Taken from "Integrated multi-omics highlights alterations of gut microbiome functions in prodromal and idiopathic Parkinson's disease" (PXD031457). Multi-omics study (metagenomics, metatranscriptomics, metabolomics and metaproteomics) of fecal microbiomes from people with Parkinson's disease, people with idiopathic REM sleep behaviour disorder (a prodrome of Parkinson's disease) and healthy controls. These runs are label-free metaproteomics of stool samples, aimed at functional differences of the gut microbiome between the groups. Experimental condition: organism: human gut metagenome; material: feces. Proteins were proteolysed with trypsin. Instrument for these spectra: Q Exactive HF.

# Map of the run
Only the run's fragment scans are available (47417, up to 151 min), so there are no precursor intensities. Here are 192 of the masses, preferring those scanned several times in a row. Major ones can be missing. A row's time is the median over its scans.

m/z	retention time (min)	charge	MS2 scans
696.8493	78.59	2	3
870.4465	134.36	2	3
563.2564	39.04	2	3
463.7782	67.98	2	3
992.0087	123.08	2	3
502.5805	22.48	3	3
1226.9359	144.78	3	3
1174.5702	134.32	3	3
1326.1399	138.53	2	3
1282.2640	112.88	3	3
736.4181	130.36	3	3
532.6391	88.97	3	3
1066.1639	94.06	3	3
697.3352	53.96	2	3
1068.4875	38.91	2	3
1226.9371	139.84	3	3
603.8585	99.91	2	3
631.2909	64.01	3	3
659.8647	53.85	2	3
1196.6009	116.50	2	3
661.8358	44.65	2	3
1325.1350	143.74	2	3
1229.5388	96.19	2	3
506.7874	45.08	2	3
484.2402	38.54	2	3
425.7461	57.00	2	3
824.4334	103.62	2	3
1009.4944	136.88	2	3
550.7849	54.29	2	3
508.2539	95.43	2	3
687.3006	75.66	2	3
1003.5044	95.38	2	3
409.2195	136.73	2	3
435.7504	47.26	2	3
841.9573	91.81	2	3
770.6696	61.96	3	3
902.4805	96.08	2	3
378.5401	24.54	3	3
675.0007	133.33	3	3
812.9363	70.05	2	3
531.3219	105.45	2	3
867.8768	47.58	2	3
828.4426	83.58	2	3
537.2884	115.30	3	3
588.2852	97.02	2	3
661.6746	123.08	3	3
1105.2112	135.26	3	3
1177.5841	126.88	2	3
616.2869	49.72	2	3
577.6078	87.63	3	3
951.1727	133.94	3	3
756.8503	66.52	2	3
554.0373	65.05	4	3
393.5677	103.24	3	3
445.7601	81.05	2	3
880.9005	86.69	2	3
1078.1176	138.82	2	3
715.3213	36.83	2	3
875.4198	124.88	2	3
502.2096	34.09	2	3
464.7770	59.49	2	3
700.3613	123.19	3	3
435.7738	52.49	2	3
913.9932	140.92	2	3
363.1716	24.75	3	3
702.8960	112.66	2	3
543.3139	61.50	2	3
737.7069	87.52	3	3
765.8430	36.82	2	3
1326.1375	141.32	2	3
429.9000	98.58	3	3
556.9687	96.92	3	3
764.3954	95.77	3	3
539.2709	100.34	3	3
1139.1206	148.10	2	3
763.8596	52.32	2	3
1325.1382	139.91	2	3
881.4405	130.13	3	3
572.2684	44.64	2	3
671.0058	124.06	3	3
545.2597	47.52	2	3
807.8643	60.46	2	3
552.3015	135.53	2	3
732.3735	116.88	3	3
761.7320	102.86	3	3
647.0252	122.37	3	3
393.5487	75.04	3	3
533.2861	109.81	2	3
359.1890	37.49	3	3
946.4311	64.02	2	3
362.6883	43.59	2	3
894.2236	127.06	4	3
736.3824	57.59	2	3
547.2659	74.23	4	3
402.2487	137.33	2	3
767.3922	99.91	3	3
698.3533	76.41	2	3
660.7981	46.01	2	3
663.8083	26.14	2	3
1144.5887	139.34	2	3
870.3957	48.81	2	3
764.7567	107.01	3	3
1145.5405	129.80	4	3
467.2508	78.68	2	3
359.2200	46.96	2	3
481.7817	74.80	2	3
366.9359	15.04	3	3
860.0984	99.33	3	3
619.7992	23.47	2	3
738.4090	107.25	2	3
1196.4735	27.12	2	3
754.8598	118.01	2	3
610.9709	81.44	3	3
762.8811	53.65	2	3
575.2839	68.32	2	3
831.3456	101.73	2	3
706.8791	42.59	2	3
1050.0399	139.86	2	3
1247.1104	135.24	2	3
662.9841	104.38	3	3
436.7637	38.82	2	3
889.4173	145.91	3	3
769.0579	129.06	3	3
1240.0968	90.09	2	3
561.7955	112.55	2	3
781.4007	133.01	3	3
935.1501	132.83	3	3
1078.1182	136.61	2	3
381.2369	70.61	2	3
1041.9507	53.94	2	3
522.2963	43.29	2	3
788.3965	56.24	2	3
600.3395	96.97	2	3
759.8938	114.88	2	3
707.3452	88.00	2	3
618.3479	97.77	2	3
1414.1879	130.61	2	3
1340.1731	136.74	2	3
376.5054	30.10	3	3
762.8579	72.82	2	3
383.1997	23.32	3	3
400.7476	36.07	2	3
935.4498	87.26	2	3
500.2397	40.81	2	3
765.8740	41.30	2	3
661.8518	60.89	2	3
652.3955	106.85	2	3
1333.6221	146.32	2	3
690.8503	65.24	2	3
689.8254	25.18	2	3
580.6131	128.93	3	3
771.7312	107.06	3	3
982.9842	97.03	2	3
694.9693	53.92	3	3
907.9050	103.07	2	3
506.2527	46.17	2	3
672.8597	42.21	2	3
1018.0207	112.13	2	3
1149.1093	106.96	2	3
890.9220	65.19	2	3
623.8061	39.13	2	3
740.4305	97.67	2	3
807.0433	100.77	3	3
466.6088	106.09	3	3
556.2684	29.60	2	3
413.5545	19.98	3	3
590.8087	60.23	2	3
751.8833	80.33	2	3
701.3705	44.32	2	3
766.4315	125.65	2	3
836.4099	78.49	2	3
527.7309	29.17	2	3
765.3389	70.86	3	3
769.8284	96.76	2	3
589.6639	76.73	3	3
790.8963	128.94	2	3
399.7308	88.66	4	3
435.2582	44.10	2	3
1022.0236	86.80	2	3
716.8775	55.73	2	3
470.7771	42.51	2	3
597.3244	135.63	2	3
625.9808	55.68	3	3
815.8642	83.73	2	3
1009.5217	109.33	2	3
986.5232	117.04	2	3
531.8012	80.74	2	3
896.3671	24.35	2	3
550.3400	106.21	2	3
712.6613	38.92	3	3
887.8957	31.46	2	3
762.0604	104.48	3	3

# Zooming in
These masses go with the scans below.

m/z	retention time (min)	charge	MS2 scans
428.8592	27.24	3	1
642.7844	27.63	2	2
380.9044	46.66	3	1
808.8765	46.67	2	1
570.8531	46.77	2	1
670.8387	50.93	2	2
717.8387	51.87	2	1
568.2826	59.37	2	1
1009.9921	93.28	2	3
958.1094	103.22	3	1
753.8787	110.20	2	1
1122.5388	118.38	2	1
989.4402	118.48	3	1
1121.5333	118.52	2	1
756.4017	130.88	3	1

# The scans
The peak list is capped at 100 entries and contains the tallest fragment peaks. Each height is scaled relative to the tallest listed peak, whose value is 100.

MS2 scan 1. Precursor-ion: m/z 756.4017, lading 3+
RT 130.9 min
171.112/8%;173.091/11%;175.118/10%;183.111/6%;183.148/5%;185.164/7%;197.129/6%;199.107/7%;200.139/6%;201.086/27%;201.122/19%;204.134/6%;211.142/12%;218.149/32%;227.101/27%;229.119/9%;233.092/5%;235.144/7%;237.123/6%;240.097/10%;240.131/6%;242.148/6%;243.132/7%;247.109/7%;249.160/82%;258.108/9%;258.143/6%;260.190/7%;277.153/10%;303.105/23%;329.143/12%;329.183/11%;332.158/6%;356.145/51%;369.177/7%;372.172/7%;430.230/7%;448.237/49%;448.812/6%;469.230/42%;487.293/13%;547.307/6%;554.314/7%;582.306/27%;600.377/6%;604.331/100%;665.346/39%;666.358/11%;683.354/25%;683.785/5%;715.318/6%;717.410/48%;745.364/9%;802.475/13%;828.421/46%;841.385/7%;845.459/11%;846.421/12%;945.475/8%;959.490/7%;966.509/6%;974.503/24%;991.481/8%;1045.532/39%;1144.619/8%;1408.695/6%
First choice: YLPEELLTYVAEQIGVTEAK as its M+1 isotope (98%)
Assignments: 171.112 [int VA], 173.091 [int AE-CO], 183.148 [int LP-CO], 199.107 [int PE-CO], 200.139 [y2-H2O], 201.086 [int AE], 201.122 [y2-NH3], 211.142 [int LP], 218.149 [y2], 227.101 [int PE], 240.097 [int EQ-H2O], 240.131 [int GVT-H2O], 242.148 [int QI], 243.132 [int EL], 249.160 [a2], 258.108 [int EQ], 258.143 [int GVT], 277.153 [b2], 329.143 [int AEQ], 329.183 [y3-H2O], 356.145 [int PEE], 372.172 [int EEL], 430.230 [y4-H2O], 448.237 [y4], 547.307 [y5], 582.306 [int PEELL], 604.331 [y6], 683.354 [int PEELLT], 717.410 [y7], 745.364 [b6], 845.459 [y8], 959.490 [b8], 974.503 [y9], 1045.532 [y10], 1144.619 [y11], 1408.695 [y13]

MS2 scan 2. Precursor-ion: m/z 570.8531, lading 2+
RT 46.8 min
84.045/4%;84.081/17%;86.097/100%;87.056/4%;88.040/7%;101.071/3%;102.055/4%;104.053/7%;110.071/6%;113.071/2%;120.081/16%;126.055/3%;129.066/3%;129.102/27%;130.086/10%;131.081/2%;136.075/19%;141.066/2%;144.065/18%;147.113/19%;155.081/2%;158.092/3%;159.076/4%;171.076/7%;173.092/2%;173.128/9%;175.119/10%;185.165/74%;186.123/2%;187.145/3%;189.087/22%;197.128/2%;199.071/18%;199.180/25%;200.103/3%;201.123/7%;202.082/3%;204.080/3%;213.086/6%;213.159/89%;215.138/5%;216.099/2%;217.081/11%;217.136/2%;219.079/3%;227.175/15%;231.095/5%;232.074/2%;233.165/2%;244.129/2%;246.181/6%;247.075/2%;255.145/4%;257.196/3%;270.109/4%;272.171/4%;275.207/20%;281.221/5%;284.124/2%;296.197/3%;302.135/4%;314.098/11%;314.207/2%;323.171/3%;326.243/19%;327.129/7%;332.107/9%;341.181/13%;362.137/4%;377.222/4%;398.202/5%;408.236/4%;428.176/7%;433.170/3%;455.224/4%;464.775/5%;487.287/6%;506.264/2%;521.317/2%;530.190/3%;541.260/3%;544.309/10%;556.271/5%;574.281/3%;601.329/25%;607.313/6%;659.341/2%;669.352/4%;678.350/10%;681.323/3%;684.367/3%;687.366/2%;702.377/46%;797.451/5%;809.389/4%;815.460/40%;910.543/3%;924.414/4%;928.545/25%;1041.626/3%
First choice: VLILTGGPDKK (99%)
Assignments: 84.081 [immonium K-NH3], 86.097 [immonium L/I], 88.040 [immonium D], 129.102 [y1-H2O], 130.086 [y1-NH3], 131.081 [int TG-CO], 141.066 [int TG-H2O], 147.113 [y1], 155.081 [int GP], 159.076 [int TG], 185.165 [a2], 187.145 [int LT-CO], 197.128 [int LT-H2O], 199.180 [int LI-CO], 213.086 [int PD], 213.159 [b2], 215.138 [int LT], 216.099 [int TGG], 227.175 [int LI], 244.129 [int DK], 257.196 [y2-H2O], 270.109 [int GPD], 275.207 [y2], 326.243 [b3], 327.129 [int GGPD], 341.181 [int PDK], 398.202 [int GPDK], 408.236 [y8^2+], 464.775 [y9^2+], 487.287 [y4], 521.317 [y10^2+], 544.309 [y5], 601.329 [y6], 684.367 [y7-H2O], 702.377 [y7], 797.451 [y8-H2O], 815.460 [y8], 928.545 [y9], 1041.626 [y10]

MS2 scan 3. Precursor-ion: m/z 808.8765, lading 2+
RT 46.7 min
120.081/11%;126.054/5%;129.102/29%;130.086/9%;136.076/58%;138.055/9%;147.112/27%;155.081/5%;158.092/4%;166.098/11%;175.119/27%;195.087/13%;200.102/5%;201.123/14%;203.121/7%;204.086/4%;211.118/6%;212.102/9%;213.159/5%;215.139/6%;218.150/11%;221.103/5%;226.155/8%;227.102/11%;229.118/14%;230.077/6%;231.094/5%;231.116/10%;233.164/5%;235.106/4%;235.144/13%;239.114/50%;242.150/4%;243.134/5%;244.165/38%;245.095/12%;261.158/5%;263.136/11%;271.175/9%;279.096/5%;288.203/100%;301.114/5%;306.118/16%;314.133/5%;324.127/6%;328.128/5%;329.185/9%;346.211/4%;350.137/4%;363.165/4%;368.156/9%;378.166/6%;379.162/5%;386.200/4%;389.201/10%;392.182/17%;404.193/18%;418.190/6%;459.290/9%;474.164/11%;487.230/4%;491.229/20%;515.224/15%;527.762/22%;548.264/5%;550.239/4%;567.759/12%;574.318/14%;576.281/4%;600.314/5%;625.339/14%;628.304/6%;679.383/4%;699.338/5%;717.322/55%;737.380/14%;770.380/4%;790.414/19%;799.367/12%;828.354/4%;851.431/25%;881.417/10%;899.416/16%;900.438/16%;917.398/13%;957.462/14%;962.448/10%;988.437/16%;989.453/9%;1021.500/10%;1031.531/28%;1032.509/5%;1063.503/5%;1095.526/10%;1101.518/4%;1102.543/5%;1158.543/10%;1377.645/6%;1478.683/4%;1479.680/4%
First choice: HTEFIAAEPESC(+57.02)PK as its M+1 isotope (99%)
Assignments: 120.081 [immonium F], 129.102 [y1-H2O], 130.086 [y1-NH3], 147.112 [y1], 211.118 [a2], 221.103 [b2-H2O], 226.155 [y2-H2O], 239.114 [b2], 244.165 [y2], 314.133 [int PES], 368.156 [b3], 378.166 [int TEF], 404.193 [y3], 474.164 [int PESC(+57.02)], 487.230 [a4], 491.229 [y4], 515.224 [b4], 600.314 [a5], 628.304 [b5], 699.338 [b6], 717.322 [y6], 770.380 [b7], 799.367 [p-H2O^2+], 828.354 [y7-H2O], 881.417 [b8-H2O], 899.416 [b8], 917.398 [y8], 988.437 [y9], 1101.518 [y10], 1377.645 [y12], 1478.683 [y13], 1479.680 [y13 13C]

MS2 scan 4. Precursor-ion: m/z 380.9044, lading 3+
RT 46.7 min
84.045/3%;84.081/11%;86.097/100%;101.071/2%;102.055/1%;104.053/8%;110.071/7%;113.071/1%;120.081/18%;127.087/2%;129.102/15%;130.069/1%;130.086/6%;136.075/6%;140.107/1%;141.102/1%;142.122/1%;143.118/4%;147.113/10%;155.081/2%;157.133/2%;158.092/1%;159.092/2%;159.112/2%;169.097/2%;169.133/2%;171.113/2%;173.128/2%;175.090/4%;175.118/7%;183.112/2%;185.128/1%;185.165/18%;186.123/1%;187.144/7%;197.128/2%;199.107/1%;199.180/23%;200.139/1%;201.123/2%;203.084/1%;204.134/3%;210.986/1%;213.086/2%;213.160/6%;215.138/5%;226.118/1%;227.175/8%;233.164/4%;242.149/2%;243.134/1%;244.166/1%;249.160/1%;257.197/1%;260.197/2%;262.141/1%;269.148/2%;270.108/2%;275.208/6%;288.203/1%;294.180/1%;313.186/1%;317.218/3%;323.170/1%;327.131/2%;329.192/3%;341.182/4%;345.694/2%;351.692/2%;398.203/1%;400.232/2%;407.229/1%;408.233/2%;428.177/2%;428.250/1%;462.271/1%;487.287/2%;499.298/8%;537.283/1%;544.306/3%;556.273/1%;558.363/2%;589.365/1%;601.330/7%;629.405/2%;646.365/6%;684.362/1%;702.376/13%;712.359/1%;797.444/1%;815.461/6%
The same neutral mass as scan 2, at another charge and at about the same time. Shared peaks include that scan's y1, y2, y4, y5, y6, y7, y8 and y8^2+.
First choice: VLILTGGPDKK (99%)
Assignments: 84.081 [immonium K-NH3], 86.097 [immonium L/I], 127.087 [int GP-CO], 129.102 [y1-H2O], 130.086 [y1-NH3], 147.113 [y1], 155.081 [int GP], 185.165 [a2], 187.144 [int LT-CO], 197.128 [int LT-H2O], 199.180 [int LI-CO], 213.086 [int PD], 213.160 [b2], 215.138 [int LT], 227.175 [int LI], 257.197 [y2-H2O], 270.108 [int GPD], 275.208 [y2], 327.131 [int GGPD], 341.182 [int PDK], 351.692 [y7^2+], 398.203 [int GPDK], 408.233 [y8^2+], 487.287 [y4], 544.306 [y5], 601.330 [y6], 684.362 [y7-H2O], 702.376 [y7], 797.444 [y8-H2O], 815.461 [y8]

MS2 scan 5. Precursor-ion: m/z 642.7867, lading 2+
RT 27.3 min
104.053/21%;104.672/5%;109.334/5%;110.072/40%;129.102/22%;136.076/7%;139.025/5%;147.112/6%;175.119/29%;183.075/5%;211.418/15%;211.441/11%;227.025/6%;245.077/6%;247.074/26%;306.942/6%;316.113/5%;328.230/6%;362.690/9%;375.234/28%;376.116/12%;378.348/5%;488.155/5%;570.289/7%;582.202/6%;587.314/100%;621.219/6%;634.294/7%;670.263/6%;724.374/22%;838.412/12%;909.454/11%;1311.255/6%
First choice: MDEANHPDSIR (99%)
Assignments: 104.053 [immonium M], 110.072 [immonium H], 175.119 [y1], 245.077 [int DE], 247.074 [b2], 316.113 [int DEA], 362.690 [y6^2+], 375.234 [y3], 376.116 [b3], 570.289 [y5-NH3], 587.314 [y5], 724.374 [y6], 838.412 [y7], 909.454 [y8]

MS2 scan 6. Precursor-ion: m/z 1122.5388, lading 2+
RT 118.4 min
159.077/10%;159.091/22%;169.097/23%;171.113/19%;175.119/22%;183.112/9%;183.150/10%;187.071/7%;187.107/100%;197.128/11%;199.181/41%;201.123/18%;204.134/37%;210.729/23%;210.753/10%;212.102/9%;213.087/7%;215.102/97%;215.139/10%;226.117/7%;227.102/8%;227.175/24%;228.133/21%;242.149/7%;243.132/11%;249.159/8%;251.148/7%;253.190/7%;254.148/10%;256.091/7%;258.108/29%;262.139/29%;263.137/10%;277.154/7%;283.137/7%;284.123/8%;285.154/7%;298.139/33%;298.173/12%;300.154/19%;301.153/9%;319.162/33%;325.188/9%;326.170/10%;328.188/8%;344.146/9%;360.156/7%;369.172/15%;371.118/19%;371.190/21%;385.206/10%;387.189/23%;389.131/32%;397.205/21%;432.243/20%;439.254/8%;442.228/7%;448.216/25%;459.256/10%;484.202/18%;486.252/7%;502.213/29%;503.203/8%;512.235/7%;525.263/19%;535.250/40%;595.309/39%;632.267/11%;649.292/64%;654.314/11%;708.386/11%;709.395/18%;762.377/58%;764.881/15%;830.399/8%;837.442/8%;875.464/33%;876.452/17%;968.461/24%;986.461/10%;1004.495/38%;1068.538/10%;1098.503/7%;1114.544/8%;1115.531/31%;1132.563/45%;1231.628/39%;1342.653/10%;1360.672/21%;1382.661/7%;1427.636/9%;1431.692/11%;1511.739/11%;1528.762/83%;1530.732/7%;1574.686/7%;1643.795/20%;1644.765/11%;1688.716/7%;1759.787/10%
First choice: LLEGAANFDDEVMELYLDGK as its M+2 isotope (85%)
Assignments: 187.107 [y2-NH3], 199.181 [a2], 204.134 [y2], 227.175 [b2], 301.153 [y3-H2O], 319.162 [y3], 432.243 [y4], 595.309 [y5], 708.386 [y6], 709.395 [y6 13C], 837.442 [y7], 968.461 [y8]

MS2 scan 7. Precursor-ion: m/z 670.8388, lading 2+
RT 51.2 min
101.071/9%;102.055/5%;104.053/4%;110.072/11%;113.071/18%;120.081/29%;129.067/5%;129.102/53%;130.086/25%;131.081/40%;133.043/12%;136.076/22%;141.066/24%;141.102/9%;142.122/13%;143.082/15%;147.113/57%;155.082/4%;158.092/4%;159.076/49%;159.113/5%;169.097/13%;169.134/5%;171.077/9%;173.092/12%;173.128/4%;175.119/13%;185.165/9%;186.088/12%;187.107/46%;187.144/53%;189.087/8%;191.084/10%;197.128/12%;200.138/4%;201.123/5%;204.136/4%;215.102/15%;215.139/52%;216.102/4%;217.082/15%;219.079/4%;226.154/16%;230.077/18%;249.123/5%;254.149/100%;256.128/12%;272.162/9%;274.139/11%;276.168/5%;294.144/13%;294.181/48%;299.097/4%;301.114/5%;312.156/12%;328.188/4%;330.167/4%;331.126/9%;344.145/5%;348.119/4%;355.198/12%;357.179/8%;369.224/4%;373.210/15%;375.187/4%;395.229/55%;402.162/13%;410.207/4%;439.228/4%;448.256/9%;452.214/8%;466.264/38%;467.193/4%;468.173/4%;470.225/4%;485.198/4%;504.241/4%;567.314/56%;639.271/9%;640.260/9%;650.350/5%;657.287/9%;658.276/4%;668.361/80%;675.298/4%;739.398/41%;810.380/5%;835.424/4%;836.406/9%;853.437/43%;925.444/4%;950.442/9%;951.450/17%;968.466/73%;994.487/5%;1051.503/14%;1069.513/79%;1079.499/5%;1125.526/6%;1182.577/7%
First choice: GTLTDNATTATFK (99%)
Assignments: 120.081 [immonium F], 129.102 [y1-H2O], 130.086 [y1-NH3], 131.081 [a2], 141.066 [b2-H2O], 147.113 [y1], 155.082 [int AT-H2O], 158.092 [int NA-CO], 159.076 [b2], 173.092 [int AT], 186.088 [int NA], 187.144 [int TL-CO], 189.087 [int TD-CO], 197.128 [int TL-H2O], 215.139 [int TL], 217.082 [int TD], 230.077 [int DN], 249.123 [int TF], 254.149 [b3-H2O], 256.128 [int ATT-H2O], 272.162 [b3], 274.139 [int ATT], 276.168 [y2-H2O], 294.181 [y2], 301.114 [int DNA], 312.156 [int LTD-H2O], 330.167 [int LTD], 331.126 [int TDN], 355.198 [b4-H2O], 373.210 [b4], 375.187 [int TTAT], 395.229 [y3], 402.162 [int TDNA], 448.256 [y4-H2O], 466.264 [y4], 470.225 [b5-H2O], 567.314 [y5], 650.350 [y6-H2O], 668.361 [y6], 739.398 [y7], 835.424 [y8-H2O], 836.406 [y8-NH3], 853.437 [y8], 951.450 [y9-NH3], 968.466 [y9], 1051.503 [y10-H2O], 1069.513 [y10]

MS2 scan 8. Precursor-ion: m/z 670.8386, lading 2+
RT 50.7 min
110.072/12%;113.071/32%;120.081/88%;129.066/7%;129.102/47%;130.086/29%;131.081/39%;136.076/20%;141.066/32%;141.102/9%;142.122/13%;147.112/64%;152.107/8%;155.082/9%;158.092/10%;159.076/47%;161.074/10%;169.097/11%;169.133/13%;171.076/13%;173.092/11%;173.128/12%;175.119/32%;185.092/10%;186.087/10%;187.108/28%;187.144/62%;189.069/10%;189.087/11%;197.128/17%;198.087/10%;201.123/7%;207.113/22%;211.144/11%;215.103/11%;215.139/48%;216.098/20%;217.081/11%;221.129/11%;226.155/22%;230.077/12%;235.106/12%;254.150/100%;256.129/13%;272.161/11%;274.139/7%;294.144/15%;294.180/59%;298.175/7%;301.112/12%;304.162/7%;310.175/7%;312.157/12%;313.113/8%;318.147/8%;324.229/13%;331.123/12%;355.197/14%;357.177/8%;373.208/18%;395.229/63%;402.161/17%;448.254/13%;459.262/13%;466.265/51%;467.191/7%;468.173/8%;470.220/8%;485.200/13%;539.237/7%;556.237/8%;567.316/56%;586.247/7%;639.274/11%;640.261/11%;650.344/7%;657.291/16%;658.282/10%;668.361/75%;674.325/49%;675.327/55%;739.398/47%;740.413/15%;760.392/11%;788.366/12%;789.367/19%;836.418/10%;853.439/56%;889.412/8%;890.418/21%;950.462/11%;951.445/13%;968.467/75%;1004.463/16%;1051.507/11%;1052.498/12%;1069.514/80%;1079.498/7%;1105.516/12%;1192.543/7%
Same precursor as scan 7. Recurring here: that scan's y3, y4, y5, y6, y7, y8, y9 and y10.
First choice: GTLTDNATTATFK (99%)
Assignments: 120.081 [immonium F], 129.102 [y1-H2O], 130.086 [y1-NH3], 131.081 [a2], 141.066 [b2-H2O], 147.112 [y1], 155.082 [int AT-H2O], 158.092 [int NA-CO], 159.076 [b2], 173.092 [int AT], 186.087 [int NA], 187.144 [int TL-CO], 189.087 [int TD-CO], 197.128 [int TL-H2O], 215.139 [int TL], 217.081 [int TD], 230.077 [int DN], 254.150 [b3-H2O], 256.129 [int ATT-H2O], 272.161 [b3], 274.139 [int ATT], 294.180 [y2], 301.112 [int DNA], 313.113 [int TDN-H2O], 331.123 [int TDN], 355.197 [b4-H2O], 373.208 [b4], 395.229 [y3], 402.161 [int TDNA], 448.254 [y4-H2O], 466.265 [y4], 470.220 [b5-H2O], 567.316 [y5], 650.344 [y6-H2O], 668.361 [y6], 739.398 [y7], 836.418 [y8-NH3], 853.439 [y8], 950.462 [y9-H2O], 951.445 [y9-NH3], 968.467 [y9], 1051.507 [y10-H2O], 1052.498 [y10-NH3], 1069.514 [y10]

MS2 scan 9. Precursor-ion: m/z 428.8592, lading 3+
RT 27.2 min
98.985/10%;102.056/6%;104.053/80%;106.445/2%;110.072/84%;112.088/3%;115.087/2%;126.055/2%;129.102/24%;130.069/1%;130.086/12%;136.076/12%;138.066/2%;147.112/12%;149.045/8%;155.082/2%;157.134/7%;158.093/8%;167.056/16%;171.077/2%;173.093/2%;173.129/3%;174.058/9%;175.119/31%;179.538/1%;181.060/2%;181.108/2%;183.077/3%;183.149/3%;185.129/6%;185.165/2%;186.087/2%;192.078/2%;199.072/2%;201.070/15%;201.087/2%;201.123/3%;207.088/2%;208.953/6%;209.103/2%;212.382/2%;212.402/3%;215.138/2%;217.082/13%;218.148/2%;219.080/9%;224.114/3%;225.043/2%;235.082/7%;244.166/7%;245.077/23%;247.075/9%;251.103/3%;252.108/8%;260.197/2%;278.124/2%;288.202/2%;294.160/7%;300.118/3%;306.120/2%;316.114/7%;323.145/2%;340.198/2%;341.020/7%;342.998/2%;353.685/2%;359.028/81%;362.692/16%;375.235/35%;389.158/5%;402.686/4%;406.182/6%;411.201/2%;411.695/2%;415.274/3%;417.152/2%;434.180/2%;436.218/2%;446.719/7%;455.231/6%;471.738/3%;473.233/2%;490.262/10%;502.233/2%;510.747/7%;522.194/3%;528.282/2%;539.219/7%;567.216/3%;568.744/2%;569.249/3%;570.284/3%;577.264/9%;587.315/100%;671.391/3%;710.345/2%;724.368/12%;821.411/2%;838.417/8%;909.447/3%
The same neutral mass as scan 5, at another charge and at about the same time. Shared peaks include scan 5's b2, y1, y3, y5, y6, y6^2+, y7 and y8.
First choice: MDEANHPDSIR (99%)
Assignments: 102.056 [immonium E], 104.053 [immonium M], 110.072 [immonium H], 112.088 [immonium R-NH3], 158.093 [y1-NH3], 173.093 [int EA-CO], 173.129 [int SI-CO], 175.119 [y1], 183.077 [int EA-H2O], 186.087 [int AN], 201.087 [int EA], 201.123 [int SI], 217.082 [int DE-CO], 219.080 [a2], 224.114 [int NH-CO], 245.077 [int DE], 247.075 [b2], 252.108 [int NH], 288.202 [y2], 294.160 [y5^2+], 300.118 [int PDS], 316.114 [int DEA], 323.145 [int ANH], 353.685 [y6-H2O^2+], 362.692 [y6^2+], 375.235 [y3], 389.158 [b7-H2O^2+], 411.201 [y7-NH3^2+], 446.719 [y8-NH3^2+], 455.231 [y8^2+], 473.233 [y4-NH3], 490.262 [y4], 510.747 [y9-H2O^2+], 570.284 [y5-NH3], 577.264 [y10^2+], 587.315 [y5], 724.368 [y6], 838.417 [y7], 909.447 [y8]

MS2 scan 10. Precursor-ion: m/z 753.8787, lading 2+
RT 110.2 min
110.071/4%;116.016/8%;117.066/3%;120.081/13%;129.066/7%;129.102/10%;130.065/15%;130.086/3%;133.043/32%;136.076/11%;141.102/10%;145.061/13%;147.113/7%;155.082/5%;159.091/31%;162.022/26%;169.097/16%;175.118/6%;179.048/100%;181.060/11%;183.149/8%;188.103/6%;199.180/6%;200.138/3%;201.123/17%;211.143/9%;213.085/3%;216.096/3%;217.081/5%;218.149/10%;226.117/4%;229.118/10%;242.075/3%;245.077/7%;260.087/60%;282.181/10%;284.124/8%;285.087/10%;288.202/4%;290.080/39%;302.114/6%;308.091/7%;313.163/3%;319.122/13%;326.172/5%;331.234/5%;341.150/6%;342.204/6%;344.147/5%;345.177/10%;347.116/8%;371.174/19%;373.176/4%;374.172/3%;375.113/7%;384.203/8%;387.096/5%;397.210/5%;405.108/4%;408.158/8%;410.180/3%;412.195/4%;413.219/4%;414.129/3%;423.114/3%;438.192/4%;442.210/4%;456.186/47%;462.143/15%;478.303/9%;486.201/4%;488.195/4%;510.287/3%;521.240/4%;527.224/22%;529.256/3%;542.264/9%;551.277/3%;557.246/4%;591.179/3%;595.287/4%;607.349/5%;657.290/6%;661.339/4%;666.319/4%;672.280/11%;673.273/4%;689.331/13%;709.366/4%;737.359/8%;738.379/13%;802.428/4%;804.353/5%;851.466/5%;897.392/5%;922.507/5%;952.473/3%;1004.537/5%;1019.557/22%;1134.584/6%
First choice: SGN(+0.98)IDPAIMEFIAK (99%)
Assignments: 117.066 [a2], 120.081 [immonium F], 129.102 [y1-H2O], 130.086 [y1-NH3], 145.061 [b2], 147.113 [y1], 200.138 [y2-H2O], 201.123 [y2-NH3], 218.149 [y2], 242.075 [b3-H2O], 260.087 [b3], 282.181 [int PAI], 284.124 [int DPA], 326.172 [int IDP], 331.234 [y3], 344.147 [int N(+0.98)ID], 345.177 [a4], 373.176 [b4], 374.172 [int IME], 397.210 [int IDPA], 408.158 [int MEF], 413.219 [int PAIM], 478.303 [y4], 488.195 [b5], 510.287 [y9^2+], 521.240 [int IMEF], 542.264 [int PAIME], 607.349 [y5], 689.331 [int PAIMEF], 738.379 [y6], 851.466 [y7], 922.507 [y8], 1019.557 [y9], 1134.584 [y10]

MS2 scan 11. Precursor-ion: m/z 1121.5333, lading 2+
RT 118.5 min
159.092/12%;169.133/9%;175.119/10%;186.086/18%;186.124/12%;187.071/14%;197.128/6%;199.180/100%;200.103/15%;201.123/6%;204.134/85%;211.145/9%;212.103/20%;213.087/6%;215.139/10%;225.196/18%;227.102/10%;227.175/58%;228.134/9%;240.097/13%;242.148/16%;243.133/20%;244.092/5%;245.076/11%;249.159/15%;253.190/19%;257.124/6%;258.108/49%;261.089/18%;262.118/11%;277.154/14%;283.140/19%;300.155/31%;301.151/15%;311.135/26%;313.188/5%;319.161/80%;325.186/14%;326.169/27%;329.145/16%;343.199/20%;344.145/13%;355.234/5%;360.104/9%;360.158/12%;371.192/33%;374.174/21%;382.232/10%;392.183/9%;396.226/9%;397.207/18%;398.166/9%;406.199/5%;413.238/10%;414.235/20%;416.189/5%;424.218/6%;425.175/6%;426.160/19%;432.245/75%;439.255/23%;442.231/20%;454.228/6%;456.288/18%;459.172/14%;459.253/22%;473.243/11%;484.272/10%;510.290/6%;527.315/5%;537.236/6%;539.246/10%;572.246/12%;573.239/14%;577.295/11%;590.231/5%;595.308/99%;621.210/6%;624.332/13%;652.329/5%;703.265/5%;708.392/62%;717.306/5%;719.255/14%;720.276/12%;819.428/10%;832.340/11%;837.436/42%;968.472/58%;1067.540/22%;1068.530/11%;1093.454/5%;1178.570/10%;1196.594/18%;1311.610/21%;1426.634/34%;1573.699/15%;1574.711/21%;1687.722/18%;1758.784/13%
First choice: LLEGAANFDDEVMELYLDGK (99%)
Assignments: 186.086 [int AN], 186.124 [y2-H2O], 187.071 [int EG], 199.180 [a2], 200.103 [int GAA], 204.134 [y2], 215.139 [int LE-CO], 227.175 [b2], 240.097 [int EGA-H2O], 243.133 [int LE], 245.076 [int DE], 249.159 [int LY-CO], 257.124 [int AAN], 258.108 [int EGA], 261.089 [int ME], 262.118 [int NF], 277.154 [int LY], 300.155 [int LEG], 301.151 [y3-H2O], 319.161 [y3], 329.145 [int EGAA], 344.145 [int DEV], 360.104 [int DDE], 360.158 [int EVM], 371.192 [int LEGA], 374.174 [int MEL], 392.183 [int YLD], 406.199 [int ELY], 413.238 [b4], 414.235 [y4-H2O], 432.245 [y4], 459.172 [int DDEV], 473.243 [int VMEL], 484.272 [b5], 537.236 [int MELY], 577.295 [y5-H2O], 595.308 [y5], 652.329 [b7-NH3], 708.392 [y6], 819.428 [y7-H2O], 837.436 [y7], 968.472 [y8], 1067.540 [y9], 1178.570 [y10-H2O], 1196.594 [y10], 1311.610 [y11], 1426.634 [y12], 1573.699 [y13], 1574.711 [y13 13C], 1758.784 [y15]

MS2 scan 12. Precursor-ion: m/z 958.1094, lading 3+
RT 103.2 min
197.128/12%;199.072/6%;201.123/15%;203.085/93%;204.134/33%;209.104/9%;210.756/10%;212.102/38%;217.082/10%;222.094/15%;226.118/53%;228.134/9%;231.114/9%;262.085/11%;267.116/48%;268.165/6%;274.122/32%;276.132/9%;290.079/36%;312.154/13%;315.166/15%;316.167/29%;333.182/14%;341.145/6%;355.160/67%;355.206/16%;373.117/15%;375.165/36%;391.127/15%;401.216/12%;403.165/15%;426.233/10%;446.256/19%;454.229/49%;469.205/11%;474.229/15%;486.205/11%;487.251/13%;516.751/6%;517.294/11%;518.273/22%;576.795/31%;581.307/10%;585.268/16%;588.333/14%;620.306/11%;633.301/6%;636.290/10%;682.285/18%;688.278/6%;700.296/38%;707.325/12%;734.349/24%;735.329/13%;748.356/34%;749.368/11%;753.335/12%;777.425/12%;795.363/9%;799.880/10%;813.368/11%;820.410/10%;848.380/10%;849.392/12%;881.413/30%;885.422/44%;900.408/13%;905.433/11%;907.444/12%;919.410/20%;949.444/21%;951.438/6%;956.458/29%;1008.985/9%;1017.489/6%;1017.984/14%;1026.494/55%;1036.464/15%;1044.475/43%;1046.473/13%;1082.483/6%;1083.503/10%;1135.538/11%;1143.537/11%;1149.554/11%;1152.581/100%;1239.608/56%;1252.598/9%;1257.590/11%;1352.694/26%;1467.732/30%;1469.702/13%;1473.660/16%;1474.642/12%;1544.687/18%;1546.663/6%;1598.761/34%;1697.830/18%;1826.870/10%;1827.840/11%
First choice: MYPNYVSSEAALASENVYFTDYHAK as its M+2 isotope (90%)
Assignments: 201.123 [y2-NH3], 267.116 [a2], 355.206 [y3], 518.273 [y4], 633.301 [y5], 734.349 [y6], 881.413 [y7], 951.438 [p-H2O^3+], 956.458 [y17-NH3^2+], 1044.475 [y8], 1143.537 [y9], 1257.590 [y10], 1473.660 [y12], 1544.687 [y13]

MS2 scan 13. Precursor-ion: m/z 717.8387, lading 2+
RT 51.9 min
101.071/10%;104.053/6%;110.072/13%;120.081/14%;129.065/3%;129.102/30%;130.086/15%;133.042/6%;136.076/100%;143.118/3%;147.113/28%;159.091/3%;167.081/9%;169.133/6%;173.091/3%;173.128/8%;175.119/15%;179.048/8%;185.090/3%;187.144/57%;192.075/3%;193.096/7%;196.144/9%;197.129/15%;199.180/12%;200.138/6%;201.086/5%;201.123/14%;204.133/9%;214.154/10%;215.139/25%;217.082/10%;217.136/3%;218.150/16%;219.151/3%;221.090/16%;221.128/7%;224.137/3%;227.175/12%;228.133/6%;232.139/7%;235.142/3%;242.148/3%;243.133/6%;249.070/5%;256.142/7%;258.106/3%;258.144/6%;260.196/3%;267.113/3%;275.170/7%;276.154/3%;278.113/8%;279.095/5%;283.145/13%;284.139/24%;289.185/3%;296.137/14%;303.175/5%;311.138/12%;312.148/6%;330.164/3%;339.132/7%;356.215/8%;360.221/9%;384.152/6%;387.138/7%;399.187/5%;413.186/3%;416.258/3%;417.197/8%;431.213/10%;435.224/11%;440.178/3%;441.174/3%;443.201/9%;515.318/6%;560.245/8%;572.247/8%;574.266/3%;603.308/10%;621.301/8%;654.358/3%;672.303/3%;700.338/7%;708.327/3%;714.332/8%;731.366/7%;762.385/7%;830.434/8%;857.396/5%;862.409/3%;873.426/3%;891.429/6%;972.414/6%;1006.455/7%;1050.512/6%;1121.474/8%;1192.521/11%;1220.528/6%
First choice: TITFDANHEMAGK (99%)
Assignments: 104.053 [immonium M], 110.072 [immonium H], 120.081 [immonium F], 129.102 [y1-H2O], 130.086 [y1-NH3], 147.113 [y1], 187.144 [a2], 197.129 [b2-H2O], 204.133 [y2], 215.139 [b2], 258.144 [y3-NH3], 275.170 [y3], 560.245 [y10^2+], 572.247 [b10-NH3^2+], 672.303 [y6], 857.396 [y8], 972.414 [y9], 1220.528 [y11]

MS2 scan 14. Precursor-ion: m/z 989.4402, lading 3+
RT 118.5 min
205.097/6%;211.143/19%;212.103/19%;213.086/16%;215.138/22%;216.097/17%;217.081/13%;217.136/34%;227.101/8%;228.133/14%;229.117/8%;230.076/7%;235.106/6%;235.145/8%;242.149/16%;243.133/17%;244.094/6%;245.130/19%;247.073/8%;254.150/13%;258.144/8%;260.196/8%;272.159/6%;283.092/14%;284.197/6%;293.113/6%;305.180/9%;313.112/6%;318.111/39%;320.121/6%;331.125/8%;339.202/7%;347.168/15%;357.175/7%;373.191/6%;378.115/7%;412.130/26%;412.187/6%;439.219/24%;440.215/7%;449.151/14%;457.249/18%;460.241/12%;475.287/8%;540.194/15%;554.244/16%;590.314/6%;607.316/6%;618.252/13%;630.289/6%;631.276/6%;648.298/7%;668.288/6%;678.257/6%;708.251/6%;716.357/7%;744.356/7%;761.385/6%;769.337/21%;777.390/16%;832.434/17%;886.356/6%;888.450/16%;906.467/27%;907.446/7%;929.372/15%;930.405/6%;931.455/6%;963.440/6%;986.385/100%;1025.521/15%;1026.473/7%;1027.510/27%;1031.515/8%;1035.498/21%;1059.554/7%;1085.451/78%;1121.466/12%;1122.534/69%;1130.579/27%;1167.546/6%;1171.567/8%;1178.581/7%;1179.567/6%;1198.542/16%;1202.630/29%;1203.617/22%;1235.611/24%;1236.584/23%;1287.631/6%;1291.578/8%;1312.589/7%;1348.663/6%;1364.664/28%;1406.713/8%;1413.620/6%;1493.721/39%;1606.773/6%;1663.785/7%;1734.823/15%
First choice: AMDMMQTAQLLGFDTNIVGC(+57.02)TNDYEK (99%)
Assignments: 258.144 [y2-H2O], 284.197 [int LLG], 313.112 [int DTN-H2O], 318.111 [b3], 320.121 [int GFD], 331.125 [int DTN], 378.115 [int MDM], 439.219 [y3], 449.151 [b4], 554.244 [y4], 668.288 [y5], 708.251 [b6], 769.337 [y6], 929.372 [y7], 986.385 [y8], 1085.451 [y9], 1121.466 [b10], 1198.542 [y10], 1291.578 [b12], 1312.589 [y11], 1413.620 [y12]

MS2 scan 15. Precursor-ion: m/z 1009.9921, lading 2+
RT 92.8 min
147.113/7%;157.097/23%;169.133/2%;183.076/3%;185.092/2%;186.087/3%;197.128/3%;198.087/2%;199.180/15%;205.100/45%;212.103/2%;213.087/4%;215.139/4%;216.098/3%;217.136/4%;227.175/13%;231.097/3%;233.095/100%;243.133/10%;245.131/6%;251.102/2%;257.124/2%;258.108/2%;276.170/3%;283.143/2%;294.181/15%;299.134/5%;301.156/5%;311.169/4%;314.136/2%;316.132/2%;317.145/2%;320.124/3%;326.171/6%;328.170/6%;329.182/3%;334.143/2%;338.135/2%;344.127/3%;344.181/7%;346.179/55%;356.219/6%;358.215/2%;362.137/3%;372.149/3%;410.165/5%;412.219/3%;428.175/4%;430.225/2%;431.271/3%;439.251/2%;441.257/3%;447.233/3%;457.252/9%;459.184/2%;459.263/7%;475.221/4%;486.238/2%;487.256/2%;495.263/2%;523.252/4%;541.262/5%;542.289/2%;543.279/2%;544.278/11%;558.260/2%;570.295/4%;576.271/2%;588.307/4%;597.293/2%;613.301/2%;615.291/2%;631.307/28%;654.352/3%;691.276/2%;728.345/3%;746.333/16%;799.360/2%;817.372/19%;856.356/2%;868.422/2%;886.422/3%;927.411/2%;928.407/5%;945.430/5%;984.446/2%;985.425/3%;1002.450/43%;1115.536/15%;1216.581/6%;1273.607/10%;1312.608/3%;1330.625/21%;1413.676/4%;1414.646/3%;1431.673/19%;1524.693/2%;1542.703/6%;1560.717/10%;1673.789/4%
First choice: no peptide assigned

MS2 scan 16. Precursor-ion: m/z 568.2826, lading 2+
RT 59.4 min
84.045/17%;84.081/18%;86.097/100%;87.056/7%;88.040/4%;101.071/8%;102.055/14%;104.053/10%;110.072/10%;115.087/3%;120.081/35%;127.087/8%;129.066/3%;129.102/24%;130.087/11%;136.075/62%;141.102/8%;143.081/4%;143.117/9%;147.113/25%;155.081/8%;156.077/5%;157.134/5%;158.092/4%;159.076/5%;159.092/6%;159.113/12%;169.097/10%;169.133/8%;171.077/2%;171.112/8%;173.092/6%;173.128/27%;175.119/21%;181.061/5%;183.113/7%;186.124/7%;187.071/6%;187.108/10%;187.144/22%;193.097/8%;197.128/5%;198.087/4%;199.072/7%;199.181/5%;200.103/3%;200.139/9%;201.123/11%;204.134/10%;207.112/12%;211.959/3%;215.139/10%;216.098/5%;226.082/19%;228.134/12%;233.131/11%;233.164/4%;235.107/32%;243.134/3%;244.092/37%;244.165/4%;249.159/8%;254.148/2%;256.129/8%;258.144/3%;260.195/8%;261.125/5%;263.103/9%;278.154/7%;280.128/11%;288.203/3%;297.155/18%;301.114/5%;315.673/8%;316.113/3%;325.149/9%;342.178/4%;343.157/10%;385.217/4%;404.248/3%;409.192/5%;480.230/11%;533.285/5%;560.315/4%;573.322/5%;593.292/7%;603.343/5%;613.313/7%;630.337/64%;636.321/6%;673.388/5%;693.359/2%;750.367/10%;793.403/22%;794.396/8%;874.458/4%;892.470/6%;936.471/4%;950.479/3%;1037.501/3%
First choice: ENVYPMNIR (99%)
Assignments: 84.045 [immonium E-H2O], 86.097 [immonium L/I], 87.056 [immonium N], 102.055 [a1], 104.053 [immonium M], 136.075 [immonium Y], 158.092 [y1-NH3], 175.119 [y1], 216.098 [a2], 226.082 [b2-H2O], 244.092 [b2], 288.203 [y2], 315.673 [y5^2+], 325.149 [b3-H2O], 343.157 [b3], 385.217 [y3-NH3], 533.285 [y4], 613.313 [y5-NH3], 630.337 [y5], 793.403 [y6], 892.470 [y7]

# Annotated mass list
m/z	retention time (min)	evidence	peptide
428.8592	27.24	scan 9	MDEANHPDSIR
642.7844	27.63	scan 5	MDEANHPDSIR
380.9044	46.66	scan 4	VLILTGGPDKK
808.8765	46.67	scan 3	HTEFIAAEPESC(+57.02)PK as its M+1 isotope
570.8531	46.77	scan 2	VLILTGGPDKK
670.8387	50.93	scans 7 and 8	GTLTDNATTATFK
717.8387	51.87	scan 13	TITFDANHEMAGK
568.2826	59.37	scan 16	ENVYPMNIR
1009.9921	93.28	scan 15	not assigned
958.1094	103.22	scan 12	MYPNYVSSEAALASENVYFTDYHAK as its M+2 isotope
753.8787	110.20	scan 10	SGN(+0.98)IDPAIMEFIAK
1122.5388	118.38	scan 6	LLEGAANFDDEVMELYLDGK as its M+2 isotope
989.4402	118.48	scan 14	AMDMMQTAQLLGFDTNIVGC(+57.02)TNDYEK
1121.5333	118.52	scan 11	LLEGAANFDDEVMELYLDGK
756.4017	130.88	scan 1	YLPEELLTYVAEQIGVTEAK as its M+1 isotope